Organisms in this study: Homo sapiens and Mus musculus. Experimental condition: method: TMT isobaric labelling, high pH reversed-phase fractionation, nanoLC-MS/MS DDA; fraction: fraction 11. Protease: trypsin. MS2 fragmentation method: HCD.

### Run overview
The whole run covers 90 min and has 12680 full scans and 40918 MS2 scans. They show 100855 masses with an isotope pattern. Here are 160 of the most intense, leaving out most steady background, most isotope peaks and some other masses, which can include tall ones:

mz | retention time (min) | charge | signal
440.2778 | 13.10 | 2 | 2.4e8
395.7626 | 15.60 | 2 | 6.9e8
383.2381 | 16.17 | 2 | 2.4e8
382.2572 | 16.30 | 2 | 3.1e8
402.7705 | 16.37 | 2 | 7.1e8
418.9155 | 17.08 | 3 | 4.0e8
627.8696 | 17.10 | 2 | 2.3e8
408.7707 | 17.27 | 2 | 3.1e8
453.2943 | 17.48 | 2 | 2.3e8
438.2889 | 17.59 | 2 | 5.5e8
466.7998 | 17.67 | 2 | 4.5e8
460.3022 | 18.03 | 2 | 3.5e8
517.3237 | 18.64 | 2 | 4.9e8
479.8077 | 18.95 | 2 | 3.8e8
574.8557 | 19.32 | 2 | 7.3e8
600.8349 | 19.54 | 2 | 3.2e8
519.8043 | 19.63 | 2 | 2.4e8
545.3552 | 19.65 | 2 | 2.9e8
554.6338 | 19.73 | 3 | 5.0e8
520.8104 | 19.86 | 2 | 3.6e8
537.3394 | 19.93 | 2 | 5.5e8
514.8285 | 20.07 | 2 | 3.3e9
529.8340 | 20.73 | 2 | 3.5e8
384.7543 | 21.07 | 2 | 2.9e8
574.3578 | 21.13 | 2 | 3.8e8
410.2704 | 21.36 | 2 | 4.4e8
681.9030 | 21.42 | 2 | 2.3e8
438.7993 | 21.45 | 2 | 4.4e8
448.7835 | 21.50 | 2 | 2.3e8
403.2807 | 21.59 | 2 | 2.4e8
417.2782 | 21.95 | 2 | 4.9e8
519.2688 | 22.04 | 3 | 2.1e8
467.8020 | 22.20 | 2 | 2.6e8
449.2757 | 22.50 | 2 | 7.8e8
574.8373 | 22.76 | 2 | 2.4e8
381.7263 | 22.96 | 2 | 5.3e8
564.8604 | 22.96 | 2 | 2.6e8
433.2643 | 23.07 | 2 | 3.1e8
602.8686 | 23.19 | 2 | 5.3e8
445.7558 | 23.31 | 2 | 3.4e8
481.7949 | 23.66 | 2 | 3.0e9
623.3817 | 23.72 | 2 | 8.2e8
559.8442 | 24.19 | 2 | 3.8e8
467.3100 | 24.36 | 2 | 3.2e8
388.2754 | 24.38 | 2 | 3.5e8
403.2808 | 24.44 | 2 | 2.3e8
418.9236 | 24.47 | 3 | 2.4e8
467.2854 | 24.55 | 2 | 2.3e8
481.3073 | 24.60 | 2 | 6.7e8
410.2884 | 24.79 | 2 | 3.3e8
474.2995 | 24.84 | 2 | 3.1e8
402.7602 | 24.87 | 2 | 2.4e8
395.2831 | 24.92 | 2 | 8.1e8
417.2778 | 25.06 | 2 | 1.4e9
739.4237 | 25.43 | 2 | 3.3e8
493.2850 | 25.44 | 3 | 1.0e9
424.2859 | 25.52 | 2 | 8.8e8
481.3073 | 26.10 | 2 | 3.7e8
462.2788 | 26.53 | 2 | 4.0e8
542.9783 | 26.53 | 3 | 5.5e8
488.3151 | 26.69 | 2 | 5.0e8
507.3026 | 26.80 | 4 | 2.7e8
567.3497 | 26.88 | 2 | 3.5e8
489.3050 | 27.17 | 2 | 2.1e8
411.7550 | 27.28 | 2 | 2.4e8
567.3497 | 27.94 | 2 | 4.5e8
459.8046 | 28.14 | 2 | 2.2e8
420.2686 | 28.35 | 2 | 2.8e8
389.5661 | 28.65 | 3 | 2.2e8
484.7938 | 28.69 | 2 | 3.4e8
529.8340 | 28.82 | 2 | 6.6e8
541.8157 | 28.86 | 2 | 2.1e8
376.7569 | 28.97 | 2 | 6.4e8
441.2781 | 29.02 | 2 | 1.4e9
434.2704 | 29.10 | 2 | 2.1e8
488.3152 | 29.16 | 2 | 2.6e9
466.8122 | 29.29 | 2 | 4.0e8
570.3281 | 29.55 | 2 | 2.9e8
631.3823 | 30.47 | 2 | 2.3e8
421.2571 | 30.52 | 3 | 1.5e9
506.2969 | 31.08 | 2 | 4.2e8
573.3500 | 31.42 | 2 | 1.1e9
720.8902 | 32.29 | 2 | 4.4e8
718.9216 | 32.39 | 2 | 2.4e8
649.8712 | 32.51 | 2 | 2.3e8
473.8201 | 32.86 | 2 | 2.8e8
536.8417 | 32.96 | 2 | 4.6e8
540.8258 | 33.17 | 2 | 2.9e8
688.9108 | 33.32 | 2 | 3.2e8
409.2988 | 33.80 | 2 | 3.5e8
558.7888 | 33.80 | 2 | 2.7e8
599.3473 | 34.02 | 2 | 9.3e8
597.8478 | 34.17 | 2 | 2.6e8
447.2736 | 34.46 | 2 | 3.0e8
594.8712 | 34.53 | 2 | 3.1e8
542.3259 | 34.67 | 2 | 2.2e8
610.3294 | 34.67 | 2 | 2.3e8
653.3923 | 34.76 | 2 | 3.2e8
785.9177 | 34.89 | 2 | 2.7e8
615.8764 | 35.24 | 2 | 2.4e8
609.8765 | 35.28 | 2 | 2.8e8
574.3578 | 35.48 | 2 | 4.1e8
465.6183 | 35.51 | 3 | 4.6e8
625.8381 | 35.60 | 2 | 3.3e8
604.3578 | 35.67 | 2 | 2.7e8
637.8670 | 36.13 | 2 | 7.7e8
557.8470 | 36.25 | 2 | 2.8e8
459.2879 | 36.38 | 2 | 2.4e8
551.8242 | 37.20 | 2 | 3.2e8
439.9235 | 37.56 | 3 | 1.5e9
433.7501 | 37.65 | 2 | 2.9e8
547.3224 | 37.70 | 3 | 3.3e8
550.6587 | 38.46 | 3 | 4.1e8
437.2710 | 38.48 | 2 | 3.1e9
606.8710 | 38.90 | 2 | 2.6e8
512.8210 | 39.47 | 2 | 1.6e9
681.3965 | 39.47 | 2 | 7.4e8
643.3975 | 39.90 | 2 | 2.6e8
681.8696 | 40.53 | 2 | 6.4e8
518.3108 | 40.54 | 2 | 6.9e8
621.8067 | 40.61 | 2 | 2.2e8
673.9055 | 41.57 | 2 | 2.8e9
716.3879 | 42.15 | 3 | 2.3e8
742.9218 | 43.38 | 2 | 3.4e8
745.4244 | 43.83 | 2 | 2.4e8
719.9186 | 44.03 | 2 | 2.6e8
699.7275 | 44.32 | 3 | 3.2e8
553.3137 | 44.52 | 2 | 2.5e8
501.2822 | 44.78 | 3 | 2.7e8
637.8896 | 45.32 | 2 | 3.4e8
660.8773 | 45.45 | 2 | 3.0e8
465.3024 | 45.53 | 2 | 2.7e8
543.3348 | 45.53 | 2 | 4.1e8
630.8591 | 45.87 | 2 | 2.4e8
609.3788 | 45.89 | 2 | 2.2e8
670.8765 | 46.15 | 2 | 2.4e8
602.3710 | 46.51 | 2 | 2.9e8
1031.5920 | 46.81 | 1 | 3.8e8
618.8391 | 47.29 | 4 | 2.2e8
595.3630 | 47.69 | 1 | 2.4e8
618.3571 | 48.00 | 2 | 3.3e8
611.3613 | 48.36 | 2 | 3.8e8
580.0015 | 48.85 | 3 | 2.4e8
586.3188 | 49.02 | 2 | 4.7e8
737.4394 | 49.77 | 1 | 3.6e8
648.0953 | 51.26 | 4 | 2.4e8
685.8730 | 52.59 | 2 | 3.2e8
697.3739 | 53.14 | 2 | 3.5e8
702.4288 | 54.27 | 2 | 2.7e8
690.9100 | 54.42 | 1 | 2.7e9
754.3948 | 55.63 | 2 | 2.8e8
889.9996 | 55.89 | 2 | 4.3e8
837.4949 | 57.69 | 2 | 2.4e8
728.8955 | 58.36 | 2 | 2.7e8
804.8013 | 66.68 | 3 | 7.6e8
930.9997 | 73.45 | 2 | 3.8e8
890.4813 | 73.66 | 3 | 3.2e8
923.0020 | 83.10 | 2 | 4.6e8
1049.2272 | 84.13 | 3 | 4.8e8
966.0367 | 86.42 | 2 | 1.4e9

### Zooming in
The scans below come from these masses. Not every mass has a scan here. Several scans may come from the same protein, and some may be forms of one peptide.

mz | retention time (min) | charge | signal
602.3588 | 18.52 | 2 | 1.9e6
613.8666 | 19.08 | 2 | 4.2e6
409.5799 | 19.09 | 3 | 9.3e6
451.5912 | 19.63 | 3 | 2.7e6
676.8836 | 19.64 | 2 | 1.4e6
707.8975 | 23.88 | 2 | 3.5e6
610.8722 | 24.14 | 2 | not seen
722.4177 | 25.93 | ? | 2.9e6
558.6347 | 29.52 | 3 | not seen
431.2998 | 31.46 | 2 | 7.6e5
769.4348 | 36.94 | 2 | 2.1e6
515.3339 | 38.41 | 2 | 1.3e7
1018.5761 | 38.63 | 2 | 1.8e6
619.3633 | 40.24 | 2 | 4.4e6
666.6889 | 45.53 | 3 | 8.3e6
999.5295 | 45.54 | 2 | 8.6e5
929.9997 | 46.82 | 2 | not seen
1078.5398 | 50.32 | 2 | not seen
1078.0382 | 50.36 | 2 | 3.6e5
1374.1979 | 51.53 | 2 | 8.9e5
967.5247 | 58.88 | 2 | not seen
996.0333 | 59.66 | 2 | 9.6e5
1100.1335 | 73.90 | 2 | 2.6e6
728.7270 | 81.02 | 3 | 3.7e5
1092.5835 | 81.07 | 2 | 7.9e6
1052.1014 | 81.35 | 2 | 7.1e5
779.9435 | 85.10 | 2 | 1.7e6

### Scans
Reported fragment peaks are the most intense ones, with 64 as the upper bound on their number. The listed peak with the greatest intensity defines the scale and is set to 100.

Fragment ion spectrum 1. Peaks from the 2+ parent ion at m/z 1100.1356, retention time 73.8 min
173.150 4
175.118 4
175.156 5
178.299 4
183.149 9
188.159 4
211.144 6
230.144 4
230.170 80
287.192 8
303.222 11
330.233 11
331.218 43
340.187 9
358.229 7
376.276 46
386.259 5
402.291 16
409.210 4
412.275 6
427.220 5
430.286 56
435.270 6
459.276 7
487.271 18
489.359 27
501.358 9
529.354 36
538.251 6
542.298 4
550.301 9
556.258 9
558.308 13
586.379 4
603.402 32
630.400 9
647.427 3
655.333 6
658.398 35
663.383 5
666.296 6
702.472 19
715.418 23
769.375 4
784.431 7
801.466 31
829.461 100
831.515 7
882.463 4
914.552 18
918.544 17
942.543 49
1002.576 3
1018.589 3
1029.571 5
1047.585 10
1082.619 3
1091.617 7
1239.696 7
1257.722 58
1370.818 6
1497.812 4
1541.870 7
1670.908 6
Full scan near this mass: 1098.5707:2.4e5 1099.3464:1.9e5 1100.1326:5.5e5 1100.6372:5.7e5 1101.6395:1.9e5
Sequence: [TMT6plex]-TVVEGNIPIESEVNLK[TMT6plex] [0.99]
Fragment assignments: 183.15 int. IP-CO | 211.14 int. IP | 230.17 intact tag | 303.22 a1 | 331.22 b1 | 340.19 int. PIE | 376.28 y1 | 402.29 a2 | 412.28 b2-H2O | 427.22 int. PIES | 430.29 b2 | 489.36 y2 | 501.36 a3 | 529.35 b3 | 556.26 int. PIESE | 586.38 y3-NH3 | 603.40 y3 | 630.40 a4 | 655.33 int. PIESEV | 658.40 b4 | 702.47 y4 | 715.42 b5 | 801.47 a6 | 829.46 b6 | 831.52 y5 | 914.55 a7 | 918.54 y6 | 942.54 b7 | 1029.57 y7-H2O | 1047.59 y7 | 1091.62 precursor-NH3^2 | 1257.72 y9 | 1370.82 y10 | 1497.81 b12 | 1541.87 y12 | 1670.91 y13

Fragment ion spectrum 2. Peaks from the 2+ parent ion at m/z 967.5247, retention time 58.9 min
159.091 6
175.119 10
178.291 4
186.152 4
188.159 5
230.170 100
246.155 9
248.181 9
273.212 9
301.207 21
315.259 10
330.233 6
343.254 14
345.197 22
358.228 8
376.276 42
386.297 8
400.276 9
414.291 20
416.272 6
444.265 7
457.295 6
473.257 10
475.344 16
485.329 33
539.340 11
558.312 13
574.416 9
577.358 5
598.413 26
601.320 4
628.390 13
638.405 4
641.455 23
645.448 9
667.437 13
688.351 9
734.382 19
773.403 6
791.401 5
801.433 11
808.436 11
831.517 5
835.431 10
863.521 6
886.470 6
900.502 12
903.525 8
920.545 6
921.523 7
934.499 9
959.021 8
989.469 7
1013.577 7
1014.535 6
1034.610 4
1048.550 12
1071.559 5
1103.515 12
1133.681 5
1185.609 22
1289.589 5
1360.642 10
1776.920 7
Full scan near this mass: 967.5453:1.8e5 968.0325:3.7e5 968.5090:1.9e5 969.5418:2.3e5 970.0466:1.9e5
Sequence: [TMT6plex]-DVNTNSENWAVVK[TMT6plex] [0.99]
Fragment assignments: 159.09 immonium W | 230.17 intact tag | 345.20 b1 | 376.28 y1 | 416.27 a2 | 444.27 b2 | 475.34 y2 | 558.31 b3 | 574.42 y3 | 645.45 y4 | 773.40 b5 | 831.52 y5 | 959.02 precursor-NH3^2 | 989.47 b7 | 1103.52 b8 | 1289.59 b9 | 1360.64 b10

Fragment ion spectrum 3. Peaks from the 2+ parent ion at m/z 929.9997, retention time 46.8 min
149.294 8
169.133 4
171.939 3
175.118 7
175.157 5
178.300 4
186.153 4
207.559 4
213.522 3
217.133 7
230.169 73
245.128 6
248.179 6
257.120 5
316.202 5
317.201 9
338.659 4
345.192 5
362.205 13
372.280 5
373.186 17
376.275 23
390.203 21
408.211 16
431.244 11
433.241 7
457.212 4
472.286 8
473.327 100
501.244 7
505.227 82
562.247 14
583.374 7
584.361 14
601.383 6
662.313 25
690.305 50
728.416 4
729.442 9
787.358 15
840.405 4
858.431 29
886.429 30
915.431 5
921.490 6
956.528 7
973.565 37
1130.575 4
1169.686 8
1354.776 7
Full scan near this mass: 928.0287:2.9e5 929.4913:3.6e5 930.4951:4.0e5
Sequence: [TMT6plex]-C[Carbamidomethyl]N[Deamidated]GQPVPFQQPK[TMT6plex] [0.99]
Fragment assignments: 217.13 int. PF-CO | 230.17 intact tag | 245.13 int. PF | 362.21 a1 | 373.19 int. PFQ | 376.28 y1 | 390.20 b1 | 473.33 y2 | 501.24 int. PFQQ | 505.23 b2 | 562.25 b3 | 583.37 y3-H2O | 584.36 y3-NH3 | 601.38 y3 | 662.31 a4 | 690.31 b4 | 729.44 y4 | 787.36 b5 | 858.43 a6 | 886.43 b6 | 921.49 precursor-NH3^2 | 956.53 y6-NH3 | 973.57 y6 | 1169.69 y8 | 1354.78 y10

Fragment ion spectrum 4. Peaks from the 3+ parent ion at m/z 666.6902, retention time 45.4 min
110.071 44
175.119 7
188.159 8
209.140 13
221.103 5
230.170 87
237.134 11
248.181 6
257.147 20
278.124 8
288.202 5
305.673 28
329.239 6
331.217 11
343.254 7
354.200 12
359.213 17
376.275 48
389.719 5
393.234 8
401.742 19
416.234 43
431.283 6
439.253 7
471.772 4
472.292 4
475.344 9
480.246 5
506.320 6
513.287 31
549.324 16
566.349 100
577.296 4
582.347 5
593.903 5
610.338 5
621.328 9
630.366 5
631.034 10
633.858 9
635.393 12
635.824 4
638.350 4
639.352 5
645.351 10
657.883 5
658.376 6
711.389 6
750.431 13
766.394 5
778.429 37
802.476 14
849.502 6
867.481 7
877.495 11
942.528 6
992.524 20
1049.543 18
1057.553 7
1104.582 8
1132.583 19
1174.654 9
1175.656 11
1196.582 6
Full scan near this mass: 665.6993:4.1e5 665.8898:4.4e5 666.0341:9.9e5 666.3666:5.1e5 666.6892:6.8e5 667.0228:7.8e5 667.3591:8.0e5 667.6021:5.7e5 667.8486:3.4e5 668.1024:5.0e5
Sequence: [TMT6plex]-EGPPPAVDGM[Oxidation]HVW[Trp->Kynurenin]K[TMT6plex] [0.90]
Fragment assignments: 110.07 immonium H | 209.14 int. HV-CO | 230.17 intact tag | 237.13 int. HV | 331.22 a1 | 359.21 b1 | 376.28 y1 | 401.74 y4^2 | 416.23 b2 | 480.25 int. PPAVD | 513.29 b3 | 549.32 y2-NH3 | 566.35 y2 | 577.30 int. PPPAVD | 582.35 a4 | 610.34 b4 | 645.35 precursor-CH4SO^3 | 750.43 a6 | 778.43 b6 | 802.48 y4 | 849.50 a7 | 877.50 b7 | 992.52 b8 | 1049.54 b9 | 1132.58 b10-CH4SO | 1196.58 b10

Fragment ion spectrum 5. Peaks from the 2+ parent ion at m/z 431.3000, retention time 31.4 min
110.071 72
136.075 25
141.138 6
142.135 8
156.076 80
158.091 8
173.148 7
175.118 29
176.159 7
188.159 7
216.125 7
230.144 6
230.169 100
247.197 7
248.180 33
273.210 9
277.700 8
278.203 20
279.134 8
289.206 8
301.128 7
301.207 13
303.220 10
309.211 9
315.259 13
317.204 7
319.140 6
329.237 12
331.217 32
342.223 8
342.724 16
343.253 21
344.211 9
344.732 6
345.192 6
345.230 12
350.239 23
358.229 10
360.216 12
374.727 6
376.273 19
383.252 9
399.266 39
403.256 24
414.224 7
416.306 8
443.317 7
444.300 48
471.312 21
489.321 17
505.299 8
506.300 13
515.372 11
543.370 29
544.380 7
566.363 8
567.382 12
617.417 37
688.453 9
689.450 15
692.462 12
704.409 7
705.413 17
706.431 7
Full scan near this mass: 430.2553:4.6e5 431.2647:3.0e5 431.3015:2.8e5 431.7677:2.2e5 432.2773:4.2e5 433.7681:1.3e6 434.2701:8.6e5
Sequence: unknown

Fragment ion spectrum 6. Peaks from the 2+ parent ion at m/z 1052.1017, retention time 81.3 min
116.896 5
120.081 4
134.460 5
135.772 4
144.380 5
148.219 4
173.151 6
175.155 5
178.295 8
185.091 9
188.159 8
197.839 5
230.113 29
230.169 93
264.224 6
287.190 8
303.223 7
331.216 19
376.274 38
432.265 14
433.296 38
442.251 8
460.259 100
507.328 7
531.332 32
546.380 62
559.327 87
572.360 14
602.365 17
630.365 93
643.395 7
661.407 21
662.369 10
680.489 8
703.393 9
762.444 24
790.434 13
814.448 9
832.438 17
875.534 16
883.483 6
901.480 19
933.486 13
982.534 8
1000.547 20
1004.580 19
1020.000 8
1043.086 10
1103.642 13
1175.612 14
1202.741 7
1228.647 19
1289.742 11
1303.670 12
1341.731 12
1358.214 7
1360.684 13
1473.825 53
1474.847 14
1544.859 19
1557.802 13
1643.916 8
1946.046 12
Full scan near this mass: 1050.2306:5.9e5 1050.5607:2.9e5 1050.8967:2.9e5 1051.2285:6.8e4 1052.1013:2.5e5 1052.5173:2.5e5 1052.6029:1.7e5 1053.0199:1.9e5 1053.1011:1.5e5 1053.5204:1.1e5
Sequence: [TMT6plex]-TEVAPSSVVELTDLGK[TMT6plex] [0.99]
Fragment assignments: 185.09 int. PS | 230.17 intact tag | 303.22 a1 | 331.22 b1 | 376.27 y1 | 432.27 a2 | 433.30 y2 | 442.25 b2-H2O | 460.26 b2 | 531.33 a3 | 546.38 y3 | 559.33 b3 | 602.37 a4 | 630.37 b4 | 643.40 y4-H2O | 661.41 y4 | 762.44 y5 | 814.45 b6 | 875.53 y6 | 901.48 b7 | 982.53 b8-H2O | 1000.55 b8 | 1004.58 y7 | 1043.09 precursor-H2O^2 | 1103.64 y8 | 1228.65 b10 | 1289.74 y10 | 1341.73 b11 | 1473.83 y12 | 1544.86 y13 | 1557.80 b13 | 1643.92 y14

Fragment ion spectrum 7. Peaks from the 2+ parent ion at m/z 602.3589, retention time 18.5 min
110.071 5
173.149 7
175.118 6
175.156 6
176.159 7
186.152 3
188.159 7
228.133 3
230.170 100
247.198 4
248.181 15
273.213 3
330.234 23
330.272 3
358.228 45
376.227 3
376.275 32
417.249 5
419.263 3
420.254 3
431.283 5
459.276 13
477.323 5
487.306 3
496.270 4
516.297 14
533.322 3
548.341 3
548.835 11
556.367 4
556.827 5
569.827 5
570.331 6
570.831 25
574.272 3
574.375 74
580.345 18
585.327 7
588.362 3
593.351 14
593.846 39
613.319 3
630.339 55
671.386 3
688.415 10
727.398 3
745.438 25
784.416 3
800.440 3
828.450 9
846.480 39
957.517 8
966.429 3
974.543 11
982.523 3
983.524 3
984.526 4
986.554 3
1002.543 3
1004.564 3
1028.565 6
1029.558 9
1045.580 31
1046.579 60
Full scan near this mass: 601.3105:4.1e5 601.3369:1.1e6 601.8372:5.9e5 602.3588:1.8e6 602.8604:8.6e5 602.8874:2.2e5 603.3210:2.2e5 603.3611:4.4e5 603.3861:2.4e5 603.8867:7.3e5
Sequence: [TMT6plex]-QTGNPTK[TMT6plex] [0.99]
Fragment assignments: 230.17 intact tag | 330.23 a1 | 358.23 b1 | 376.28 y1 | 431.28 a2 | 459.28 b2 | 477.32 y2 | 516.30 b3 | 556.37 y3-H2O | 574.38 y3 | 593.35 precursor-H2O^2 | 593.85 precursor-NH3^2 | 613.32 b4-NH3 | 630.34 b4 | 671.39 y4-NH3 | 688.42 y4 | 727.40 b5 | 745.44 y5 | 846.48 y6

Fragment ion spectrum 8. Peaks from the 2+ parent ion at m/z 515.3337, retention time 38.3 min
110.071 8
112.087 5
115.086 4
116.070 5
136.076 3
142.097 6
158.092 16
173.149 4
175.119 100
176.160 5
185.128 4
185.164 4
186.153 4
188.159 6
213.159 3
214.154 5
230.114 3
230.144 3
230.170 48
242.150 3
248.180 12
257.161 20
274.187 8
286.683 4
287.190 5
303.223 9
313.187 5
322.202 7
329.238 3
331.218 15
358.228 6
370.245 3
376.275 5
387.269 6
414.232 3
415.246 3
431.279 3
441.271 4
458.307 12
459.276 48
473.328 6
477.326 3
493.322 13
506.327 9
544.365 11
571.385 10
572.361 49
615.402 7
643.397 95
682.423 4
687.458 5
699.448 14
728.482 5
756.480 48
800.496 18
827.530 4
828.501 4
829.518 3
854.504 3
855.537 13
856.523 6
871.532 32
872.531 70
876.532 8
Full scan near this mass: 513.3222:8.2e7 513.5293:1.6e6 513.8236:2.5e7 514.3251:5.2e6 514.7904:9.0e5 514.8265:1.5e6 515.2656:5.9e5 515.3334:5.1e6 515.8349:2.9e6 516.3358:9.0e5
Sequence: [TMT6plex]-TQIAIVR [0.99]
Fragment assignments: 112.09 immonium R-NH3 | 158.09 y1-NH3 | 175.12 y1 | 185.13 int. IA | 185.16 int. IV-CO | 213.16 int. IV | 214.15 int. QI-CO | 230.17 intact tag | 242.15 int. QI | 257.16 y2-NH3 | 274.19 y2 | 303.22 a1 | 313.19 int. QIA | 331.22 b1 | 370.25 y3-NH3 | 387.27 y3 | 431.28 a2 | 441.27 b2-H2O | 458.31 y4 | 459.28 b2 | 506.33 precursor-H2O^2 | 544.37 a3 | 571.39 y5 | 572.36 b3 | 615.40 a4 | 643.40 b4 | 682.42 y6-NH3 | 699.45 y6 | 728.48 a5 | 756.48 b5

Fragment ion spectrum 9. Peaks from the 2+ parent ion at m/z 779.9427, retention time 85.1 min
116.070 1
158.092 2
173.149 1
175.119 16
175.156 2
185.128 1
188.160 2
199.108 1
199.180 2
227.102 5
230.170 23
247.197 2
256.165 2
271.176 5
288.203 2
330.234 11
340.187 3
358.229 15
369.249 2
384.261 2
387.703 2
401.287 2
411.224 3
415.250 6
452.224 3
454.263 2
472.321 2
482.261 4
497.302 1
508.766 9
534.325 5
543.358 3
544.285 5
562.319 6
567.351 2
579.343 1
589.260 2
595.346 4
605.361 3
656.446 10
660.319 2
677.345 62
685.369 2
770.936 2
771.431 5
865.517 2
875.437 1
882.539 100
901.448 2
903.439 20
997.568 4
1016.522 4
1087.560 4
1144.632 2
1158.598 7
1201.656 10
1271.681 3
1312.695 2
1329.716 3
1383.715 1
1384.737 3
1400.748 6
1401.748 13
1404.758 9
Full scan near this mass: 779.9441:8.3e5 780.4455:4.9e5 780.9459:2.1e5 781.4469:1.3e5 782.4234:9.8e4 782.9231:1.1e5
Sequence: [TMT6plex]-QGFDPEIAALIR [0.99]
Fragment assignments: 158.09 y1-NH3 | 175.12 y1 | 185.13 int. IA | 199.11 int. PE-CO | 227.10 int. PE | 230.17 intact tag | 256.17 int. IAA | 271.18 y2-NH3 | 288.20 y2 | 330.23 a1 | 340.19 int. PEI | 358.23 b1 | 369.25 int. IAAL | 384.26 y3-NH3 | 401.29 y3 | 411.22 int. PEIA | 415.25 b2 | 472.32 y4 | 482.26 int. PEIAA | 534.33 a3 | 543.36 y5 | 562.32 b3 | 595.35 int. PEIAAL | 656.45 y6 | 660.32 b4-NH3 | 677.35 b4 | 770.94 precursor-H2O^2 | 771.43 precursor-NH3^2 | 865.52 y8-NH3 | 882.54 y8 | 903.44 b6 | 997.57 y9 | 1016.52 b7 | 1087.56 b8 | 1144.63 y10 | 1158.60 b9 | 1201.66 y11 | 1271.68 b10

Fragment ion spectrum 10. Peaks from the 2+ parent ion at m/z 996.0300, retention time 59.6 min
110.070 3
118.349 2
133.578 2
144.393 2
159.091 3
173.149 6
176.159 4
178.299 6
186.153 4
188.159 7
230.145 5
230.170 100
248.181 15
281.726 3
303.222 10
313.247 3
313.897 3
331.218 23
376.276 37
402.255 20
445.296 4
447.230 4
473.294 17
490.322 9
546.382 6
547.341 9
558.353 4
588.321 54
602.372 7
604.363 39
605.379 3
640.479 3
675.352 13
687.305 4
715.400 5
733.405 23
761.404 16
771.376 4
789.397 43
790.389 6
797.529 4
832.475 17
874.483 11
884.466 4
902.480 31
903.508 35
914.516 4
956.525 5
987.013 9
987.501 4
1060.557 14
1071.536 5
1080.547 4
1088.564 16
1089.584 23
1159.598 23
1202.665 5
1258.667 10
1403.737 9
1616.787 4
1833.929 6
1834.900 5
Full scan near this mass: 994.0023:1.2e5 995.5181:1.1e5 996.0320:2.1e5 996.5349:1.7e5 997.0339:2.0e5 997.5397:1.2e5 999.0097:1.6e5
Sequence: [TMT6plex]-TAADSNLWAVEGGNK[TMT6plex] [0.99]
Fragment assignments: 159.09 immonium W | 230.17 intact tag | 303.22 a1 | 331.22 b1 | 376.28 y1 | 402.26 b2 | 445.30 a3 | 473.29 b3 | 490.32 y2 | 547.34 y3 | 588.32 b4 | 604.36 y4 | 675.35 b5 | 715.40 y5-H2O | 733.41 y5 | 761.40 a6 | 789.40 b6 | 832.48 y6 | 874.48 a7 | 884.47 b7-H2O | 902.48 b7 | 903.51 y7 | 1060.56 a8 | 1071.54 b8-NH3 | 1088.56 b8 | 1089.58 y8 | 1159.60 b9 | 1202.67 y9 | 1258.67 b10

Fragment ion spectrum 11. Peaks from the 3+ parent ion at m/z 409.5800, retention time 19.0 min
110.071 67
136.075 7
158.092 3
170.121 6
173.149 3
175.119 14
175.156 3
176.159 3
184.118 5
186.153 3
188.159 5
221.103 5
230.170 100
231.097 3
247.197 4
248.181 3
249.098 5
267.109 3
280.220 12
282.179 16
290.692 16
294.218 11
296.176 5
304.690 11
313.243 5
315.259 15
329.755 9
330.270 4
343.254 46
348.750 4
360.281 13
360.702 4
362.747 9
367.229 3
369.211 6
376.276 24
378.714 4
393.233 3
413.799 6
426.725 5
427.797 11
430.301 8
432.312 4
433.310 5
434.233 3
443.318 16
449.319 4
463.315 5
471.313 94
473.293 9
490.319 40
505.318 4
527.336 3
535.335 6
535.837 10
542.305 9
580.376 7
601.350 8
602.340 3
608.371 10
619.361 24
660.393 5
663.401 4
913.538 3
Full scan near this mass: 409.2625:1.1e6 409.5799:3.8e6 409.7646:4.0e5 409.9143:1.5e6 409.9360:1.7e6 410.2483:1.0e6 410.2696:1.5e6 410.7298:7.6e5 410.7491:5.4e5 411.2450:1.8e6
Sequence: [TMT6plex]-IHGAENK[TMT6plex] [0.85]
Fragment assignments: 110.07 immonium H | 230.17 intact tag | 304.69 b4^2 | 315.26 a1 | 343.25 b1 | 369.21 b5^2 | 376.28 y1 | 434.23 y6-NH3^2 | 473.29 y2-NH3 | 490.32 y2 | 580.38 a4 | 601.35 y3-H2O | 602.34 y3-NH3 | 608.37 b4 | 619.36 y3

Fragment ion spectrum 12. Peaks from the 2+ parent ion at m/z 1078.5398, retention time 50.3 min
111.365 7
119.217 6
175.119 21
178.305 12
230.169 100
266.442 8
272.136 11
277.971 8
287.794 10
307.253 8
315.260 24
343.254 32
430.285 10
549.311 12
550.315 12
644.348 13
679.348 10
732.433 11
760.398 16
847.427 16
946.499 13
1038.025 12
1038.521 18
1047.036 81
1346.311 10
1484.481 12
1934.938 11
Sequence: [TMT6plex]-LSNSESVQQQM[Oxidation]EFLNR picked at isotope +1 [0.90]
Fragment assignments: 175.12 y1 | 230.17 intact tag | 272.14 y2-NH3 | 315.26 a1 | 343.25 b1 | 430.29 b2 | 549.31 y4 | 550.32 y4+i | 760.40 b5 | 847.43 b6 | 946.50 b7

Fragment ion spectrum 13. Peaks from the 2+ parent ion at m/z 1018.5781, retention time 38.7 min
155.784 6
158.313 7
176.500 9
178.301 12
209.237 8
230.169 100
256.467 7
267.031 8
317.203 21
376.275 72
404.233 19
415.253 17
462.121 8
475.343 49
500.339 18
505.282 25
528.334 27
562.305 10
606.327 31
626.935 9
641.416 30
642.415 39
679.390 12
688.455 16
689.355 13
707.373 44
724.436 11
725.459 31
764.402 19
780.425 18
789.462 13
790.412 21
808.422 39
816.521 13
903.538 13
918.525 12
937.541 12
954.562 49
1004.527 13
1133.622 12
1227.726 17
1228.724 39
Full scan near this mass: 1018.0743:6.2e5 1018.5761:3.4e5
Sequence: not identified
Some peaks fit a peptide that may have been co-isolated: [TMT6plex]-SSTTTTPVQSGANVVK[TMT6plex] [z=2] - 376.28 y1 | 404.23 b2 | 475.34 y2 | 505.28 b3 | 606.33 b4 | 688.46 y4 | 707.37 b5 | 808.42 b6 | 1227.73 y10

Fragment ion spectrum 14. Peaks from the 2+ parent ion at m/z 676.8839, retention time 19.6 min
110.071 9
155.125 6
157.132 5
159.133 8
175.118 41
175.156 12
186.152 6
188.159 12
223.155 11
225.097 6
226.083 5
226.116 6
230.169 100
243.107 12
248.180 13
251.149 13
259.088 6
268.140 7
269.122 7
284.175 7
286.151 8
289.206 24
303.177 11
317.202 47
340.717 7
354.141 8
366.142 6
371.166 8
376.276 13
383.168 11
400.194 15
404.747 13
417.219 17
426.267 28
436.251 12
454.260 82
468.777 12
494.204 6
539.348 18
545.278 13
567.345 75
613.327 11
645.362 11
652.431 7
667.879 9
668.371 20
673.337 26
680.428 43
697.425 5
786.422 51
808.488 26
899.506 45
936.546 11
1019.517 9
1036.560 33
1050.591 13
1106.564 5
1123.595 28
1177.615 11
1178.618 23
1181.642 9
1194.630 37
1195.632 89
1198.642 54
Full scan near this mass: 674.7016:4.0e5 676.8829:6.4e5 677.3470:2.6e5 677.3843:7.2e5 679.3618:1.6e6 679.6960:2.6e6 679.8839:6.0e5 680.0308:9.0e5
Sequence: [TMT6plex]-SHLLQQNQR [0.99]
Fragment assignments: 110.07 immonium H | 175.12 y1 | 223.16 int. HL-CO | 230.17 intact tag | 243.11 int. QN | 251.15 int. HL | 286.15 y2-NH3 | 289.21 a1 | 303.18 y2 | 317.20 b1 | 340.72 b4^2 | 371.17 int. QQN | 400.19 y3-NH3 | 404.75 b5^2 | 417.22 y3 | 426.27 a2 | 436.25 b2-H2O | 454.26 b2 | 468.78 b6^2 | 539.35 a3 | 545.28 y4 | 567.35 b3 | 652.43 a4 | 667.88 precursor-H2O^2 | 668.37 precursor-NH3^2 | 673.34 y5 | 680.43 b4 | 786.42 y6 | 808.49 b5 | 899.51 y7 | 936.55 b6 | 1036.56 y8 | 1050.59 b7

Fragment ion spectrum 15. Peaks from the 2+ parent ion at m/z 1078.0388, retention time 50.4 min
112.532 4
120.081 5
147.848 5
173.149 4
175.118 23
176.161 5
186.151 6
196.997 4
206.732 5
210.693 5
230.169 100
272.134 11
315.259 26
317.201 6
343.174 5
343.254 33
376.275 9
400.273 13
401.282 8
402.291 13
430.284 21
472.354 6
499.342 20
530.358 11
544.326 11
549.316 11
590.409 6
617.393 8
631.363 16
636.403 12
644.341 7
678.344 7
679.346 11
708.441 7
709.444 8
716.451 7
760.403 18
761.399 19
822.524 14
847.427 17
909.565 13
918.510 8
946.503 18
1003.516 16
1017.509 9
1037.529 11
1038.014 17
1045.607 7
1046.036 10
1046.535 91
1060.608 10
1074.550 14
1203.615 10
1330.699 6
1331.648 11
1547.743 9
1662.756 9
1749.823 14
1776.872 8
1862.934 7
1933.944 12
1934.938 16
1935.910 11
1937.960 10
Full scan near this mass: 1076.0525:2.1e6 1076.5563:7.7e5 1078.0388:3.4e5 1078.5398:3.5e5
Sequence: [TMT6plex]-LSNSESVQQQM[Oxidation]EFLNR [0.99]
Fragment assignments: 120.08 immonium F | 175.12 y1 | 230.17 intact tag | 272.13 y2-NH3 | 315.26 a1 | 343.25 b1 | 402.29 a2 | 430.28 b2 | 544.33 b3 | 549.32 y4 | 631.36 b4 | 678.34 y5 | 760.40 b5 | 847.43 b6 | 918.51 a7 | 946.50 b7 | 1017.51 y8-CH4SO | 1046.04 precursor-CH4SO^2 | 1074.55 b8 | 1330.70 b10 | 1547.74 y13-CH4SO

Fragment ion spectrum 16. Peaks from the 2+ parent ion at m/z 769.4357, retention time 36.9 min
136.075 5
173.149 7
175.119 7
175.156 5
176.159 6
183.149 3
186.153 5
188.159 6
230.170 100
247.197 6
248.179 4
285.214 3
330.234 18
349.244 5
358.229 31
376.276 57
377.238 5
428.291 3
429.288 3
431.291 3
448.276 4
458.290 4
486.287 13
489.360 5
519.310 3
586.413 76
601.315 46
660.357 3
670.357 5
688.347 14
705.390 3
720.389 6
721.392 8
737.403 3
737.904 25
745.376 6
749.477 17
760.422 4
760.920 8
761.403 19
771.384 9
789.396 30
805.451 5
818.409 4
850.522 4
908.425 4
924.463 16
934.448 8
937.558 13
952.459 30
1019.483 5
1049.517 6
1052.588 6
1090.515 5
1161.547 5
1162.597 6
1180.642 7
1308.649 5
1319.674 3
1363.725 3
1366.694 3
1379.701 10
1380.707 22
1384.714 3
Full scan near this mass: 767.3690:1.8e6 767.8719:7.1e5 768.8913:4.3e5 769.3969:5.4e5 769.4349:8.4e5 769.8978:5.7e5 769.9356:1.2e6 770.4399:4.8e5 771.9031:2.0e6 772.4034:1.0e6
Sequence: [TMT6plex]-QQDSTYPIK[TMT6plex] [0.99]
Fragment assignments: 136.08 immonium Y | 230.17 intact tag | 330.23 a1 | 358.23 b1 | 376.28 y1 | 458.29 a2 | 486.29 b2 | 489.36 y2 | 586.41 y3 | 601.32 b3 | 660.36 a4 | 688.35 b4 | 749.48 y4 | 760.92 precursor-NH3^2 | 761.40 a5 | 771.38 b5-H2O | 789.40 b5 | 850.52 y5 | 924.46 a6 | 934.45 b6-H2O | 937.56 y6 | 952.46 b6 | 1049.52 b7 | 1052.59 y7 | 1162.60 b8 | 1180.64 y8

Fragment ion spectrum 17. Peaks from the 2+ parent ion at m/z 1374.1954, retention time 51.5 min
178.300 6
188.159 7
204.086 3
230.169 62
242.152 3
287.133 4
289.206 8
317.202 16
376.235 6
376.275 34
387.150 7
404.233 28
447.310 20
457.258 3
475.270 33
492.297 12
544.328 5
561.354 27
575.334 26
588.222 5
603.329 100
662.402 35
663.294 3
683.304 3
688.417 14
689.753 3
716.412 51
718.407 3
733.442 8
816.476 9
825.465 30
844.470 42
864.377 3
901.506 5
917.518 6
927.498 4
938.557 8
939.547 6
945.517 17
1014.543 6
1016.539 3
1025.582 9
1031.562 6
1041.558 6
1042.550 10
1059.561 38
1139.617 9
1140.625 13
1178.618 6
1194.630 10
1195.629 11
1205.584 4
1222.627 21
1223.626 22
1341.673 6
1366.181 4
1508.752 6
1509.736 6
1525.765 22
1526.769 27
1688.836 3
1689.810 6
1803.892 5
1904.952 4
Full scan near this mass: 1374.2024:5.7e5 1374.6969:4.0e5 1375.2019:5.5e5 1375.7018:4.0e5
Sequence: [TMT6plex]-SSAQLQTNYPSSDNSLYTNAK[TMT6plex] [0.99]
Fragment assignments: 230.17 intact tag | 287.13 int. SAQ | 289.21 a1 | 317.20 b1 | 376.24 a2 | 376.28 y1 | 387.15 int. PSSD | 404.23 b2 | 447.31 y2 | 457.26 b3-H2O | 475.27 b3 | 544.33 y3-NH3 | 561.35 y3 | 575.33 a4 | 588.22 int. PSSDNS | 603.33 b4 | 662.40 y4 | 688.42 a5 | 716.41 b5 | 816.48 a6 | 825.47 y5 | 844.47 b6 | 917.52 a7 | 938.56 y6 | 945.52 b7 | 1025.58 y7 | 1031.56 a8 | 1041.56 b8-H2O | 1059.56 b8 | 1139.62 y8 | 1140.63 y8+i | 1194.63 a9 | 1195.63 a9+i | 1222.63 b9 | 1223.63 b9+i | 1341.67 y10 | 1508.75 y12-NH3 | 1525.77 y12 | 1526.77 y12+i | 1688.84 y13

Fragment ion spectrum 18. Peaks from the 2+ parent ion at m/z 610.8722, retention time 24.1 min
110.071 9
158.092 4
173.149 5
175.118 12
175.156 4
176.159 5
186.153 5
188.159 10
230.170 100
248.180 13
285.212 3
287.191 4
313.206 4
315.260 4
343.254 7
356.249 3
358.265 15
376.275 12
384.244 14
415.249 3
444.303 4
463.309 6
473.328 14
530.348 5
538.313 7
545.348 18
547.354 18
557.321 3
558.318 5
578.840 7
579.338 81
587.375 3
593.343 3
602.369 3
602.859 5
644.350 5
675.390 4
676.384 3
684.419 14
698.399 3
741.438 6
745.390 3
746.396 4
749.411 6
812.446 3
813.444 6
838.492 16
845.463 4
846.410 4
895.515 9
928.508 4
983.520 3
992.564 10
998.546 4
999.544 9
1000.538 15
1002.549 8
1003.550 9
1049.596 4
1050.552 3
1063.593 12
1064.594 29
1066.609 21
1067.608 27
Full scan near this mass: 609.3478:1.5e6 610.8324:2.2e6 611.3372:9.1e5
Sequence: unidentified

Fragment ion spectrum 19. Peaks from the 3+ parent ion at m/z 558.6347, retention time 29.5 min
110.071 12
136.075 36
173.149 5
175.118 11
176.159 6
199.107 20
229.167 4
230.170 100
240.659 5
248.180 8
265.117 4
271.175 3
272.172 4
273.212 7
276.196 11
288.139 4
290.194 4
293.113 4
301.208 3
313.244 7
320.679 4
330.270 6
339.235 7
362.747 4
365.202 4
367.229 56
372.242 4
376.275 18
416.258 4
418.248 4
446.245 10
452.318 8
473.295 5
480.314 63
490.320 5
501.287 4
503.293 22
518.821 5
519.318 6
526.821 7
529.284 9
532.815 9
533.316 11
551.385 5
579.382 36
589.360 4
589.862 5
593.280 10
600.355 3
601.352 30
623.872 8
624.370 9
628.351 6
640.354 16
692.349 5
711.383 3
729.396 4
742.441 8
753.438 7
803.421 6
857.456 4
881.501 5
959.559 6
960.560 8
Sequence: [TMT6plex]-DTM[Oxidation]VTQLHSQIR [0.99]
Fragment assignments: 110.07 immonium H | 175.12 y1 | 230.17 intact tag | 271.18 y2-NH3 | 320.68 y5^2 | 416.26 y3 | 418.25 a2 | 446.25 b2 | 503.29 y4 | 529.28 b3-CH4SO | 593.28 b3 | 628.35 b4-CH4SO | 640.35 y5 | 692.35 b4 | 729.40 b5-CH4SO | 753.44 y6 | 857.46 b6-CH4SO | 881.50 y7

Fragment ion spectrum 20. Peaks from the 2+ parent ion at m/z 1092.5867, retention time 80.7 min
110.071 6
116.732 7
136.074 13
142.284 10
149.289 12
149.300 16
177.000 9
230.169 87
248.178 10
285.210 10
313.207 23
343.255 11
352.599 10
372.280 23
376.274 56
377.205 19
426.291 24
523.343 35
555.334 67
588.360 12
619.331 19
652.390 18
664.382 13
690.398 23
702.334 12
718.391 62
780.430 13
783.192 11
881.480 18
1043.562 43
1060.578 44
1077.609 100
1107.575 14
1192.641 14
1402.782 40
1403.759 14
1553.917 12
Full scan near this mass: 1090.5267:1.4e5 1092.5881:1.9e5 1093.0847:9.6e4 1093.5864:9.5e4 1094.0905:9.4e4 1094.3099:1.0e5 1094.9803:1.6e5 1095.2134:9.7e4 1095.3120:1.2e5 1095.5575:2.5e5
Sequence: [TMT6plex]-M[Oxidation]IEYPIDPVTQEFK[TMT6plex] [0.99]
Fragment assignments: 136.07 immonium Y | 230.17 intact tag | 376.27 y1 | 377.21 b1 | 426.29 b2-CH4SO | 523.34 y2 | 555.33 b3-CH4SO | 619.33 b3 | 652.39 y3 | 718.39 b4-CH4SO | 780.43 y4 | 881.48 y5 | 1043.56 b7-CH4SO | 1060.58 y7-NH3 | 1077.61 y7 | 1107.58 b7 | 1192.64 y8 | 1402.78 y10

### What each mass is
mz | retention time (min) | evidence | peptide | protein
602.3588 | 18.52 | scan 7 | [TMT6plex]-QTGNPTK[TMT6plex] | Pcyox1
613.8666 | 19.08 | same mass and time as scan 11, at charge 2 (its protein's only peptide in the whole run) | [TMT6plex]-IHGAENK[TMT6plex] | Akap3 (rests on one peptide)
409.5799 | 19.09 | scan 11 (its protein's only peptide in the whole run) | [TMT6plex]-IHGAENK[TMT6plex] | Akap3 (rests on one peptide)
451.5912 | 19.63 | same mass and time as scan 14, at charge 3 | [TMT6plex]-SHLLQQNQR | Tsc1
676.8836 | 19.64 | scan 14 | [TMT6plex]-SHLLQQNQR | Tsc1
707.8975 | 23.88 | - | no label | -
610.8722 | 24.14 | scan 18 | no label | -
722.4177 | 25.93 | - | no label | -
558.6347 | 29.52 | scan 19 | [TMT6plex]-DTM[Oxidation]VTQLHSQIR | Tsc1
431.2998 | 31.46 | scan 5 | no label | -
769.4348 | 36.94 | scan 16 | [TMT6plex]-QQDSTYPIK[TMT6plex] | Stt3a
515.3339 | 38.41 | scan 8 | [TMT6plex]-TQIAIVR | Xpo5
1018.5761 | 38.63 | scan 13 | no label | -
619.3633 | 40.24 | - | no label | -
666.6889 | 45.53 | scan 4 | [TMT6plex]-EGPPPAVDGM[Oxidation]HVW[Trp->Kynurenin]K[TMT6plex] | Pcyox1
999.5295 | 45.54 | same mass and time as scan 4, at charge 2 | [TMT6plex]-EGPPPAVDGM[Oxidation]HVW[Trp->Kynurenin]K[TMT6plex] | Pcyox1
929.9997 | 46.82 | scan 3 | [TMT6plex]-C[Carbamidomethyl]N[Deamidated]GQPVPFQQPK[TMT6plex] | Hells
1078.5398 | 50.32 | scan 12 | [TMT6plex]-LSNSESVQQQM[Oxidation]EFLNR picked at isotope +1 | Tsc1
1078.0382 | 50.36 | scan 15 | [TMT6plex]-LSNSESVQQQM[Oxidation]EFLNR | Tsc1
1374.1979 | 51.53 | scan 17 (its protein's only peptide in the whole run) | [TMT6plex]-SSAQLQTNYPSSDNSLYTNAK[TMT6plex] | Max (rests on one peptide)
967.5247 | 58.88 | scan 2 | [TMT6plex]-DVNTNSENWAVVK[TMT6plex] | Ythdc2
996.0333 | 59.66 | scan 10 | [TMT6plex]-TAADSNLWAVEGGNK[TMT6plex] | Pcyox1
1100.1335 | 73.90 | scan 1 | [TMT6plex]-TVVEGNIPIESEVNLK[TMT6plex] | Hells
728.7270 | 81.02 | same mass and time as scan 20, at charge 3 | [TMT6plex]-M[Oxidation]IEYPIDPVTQEFK[TMT6plex] | Hells
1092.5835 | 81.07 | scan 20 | [TMT6plex]-M[Oxidation]IEYPIDPVTQEFK[TMT6plex] | Hells
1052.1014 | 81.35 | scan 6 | [TMT6plex]-TEVAPSSVVELTDLGK[TMT6plex] | Xpo5
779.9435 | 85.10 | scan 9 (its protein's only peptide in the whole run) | [TMT6plex]-QGFDPEIAALIR | TMEM178B (rests on one peptide)

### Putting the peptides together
- Scans 1, 3 and 20: 3 peptides of Lymphocyte-specific helicase (Hells, Q60848). These scans cover residues 188-199, 527-542 and 559-572 of its 821 residues.
- Scans 4, 7 and 10: 3 peptides of Prenylcysteine oxidase 1 (Pcyox1, Q9CQF9). These scans cover residues 241-255, 285-291 and 393-406 of its 505 residues.
- Scans 6 and 8: 2 peptides of Exportin-5 (Xpo5, Q924C1). These scans cover residues 58-64 and 1001-1016 of its 1204 residues.
- Scans 12, 14, 15 and 19: 3 peptides of Hamartin (Tsc1, Q9EP53). These scans cover residues 766-777, 832-847 and 890-898 of its 1161 residues.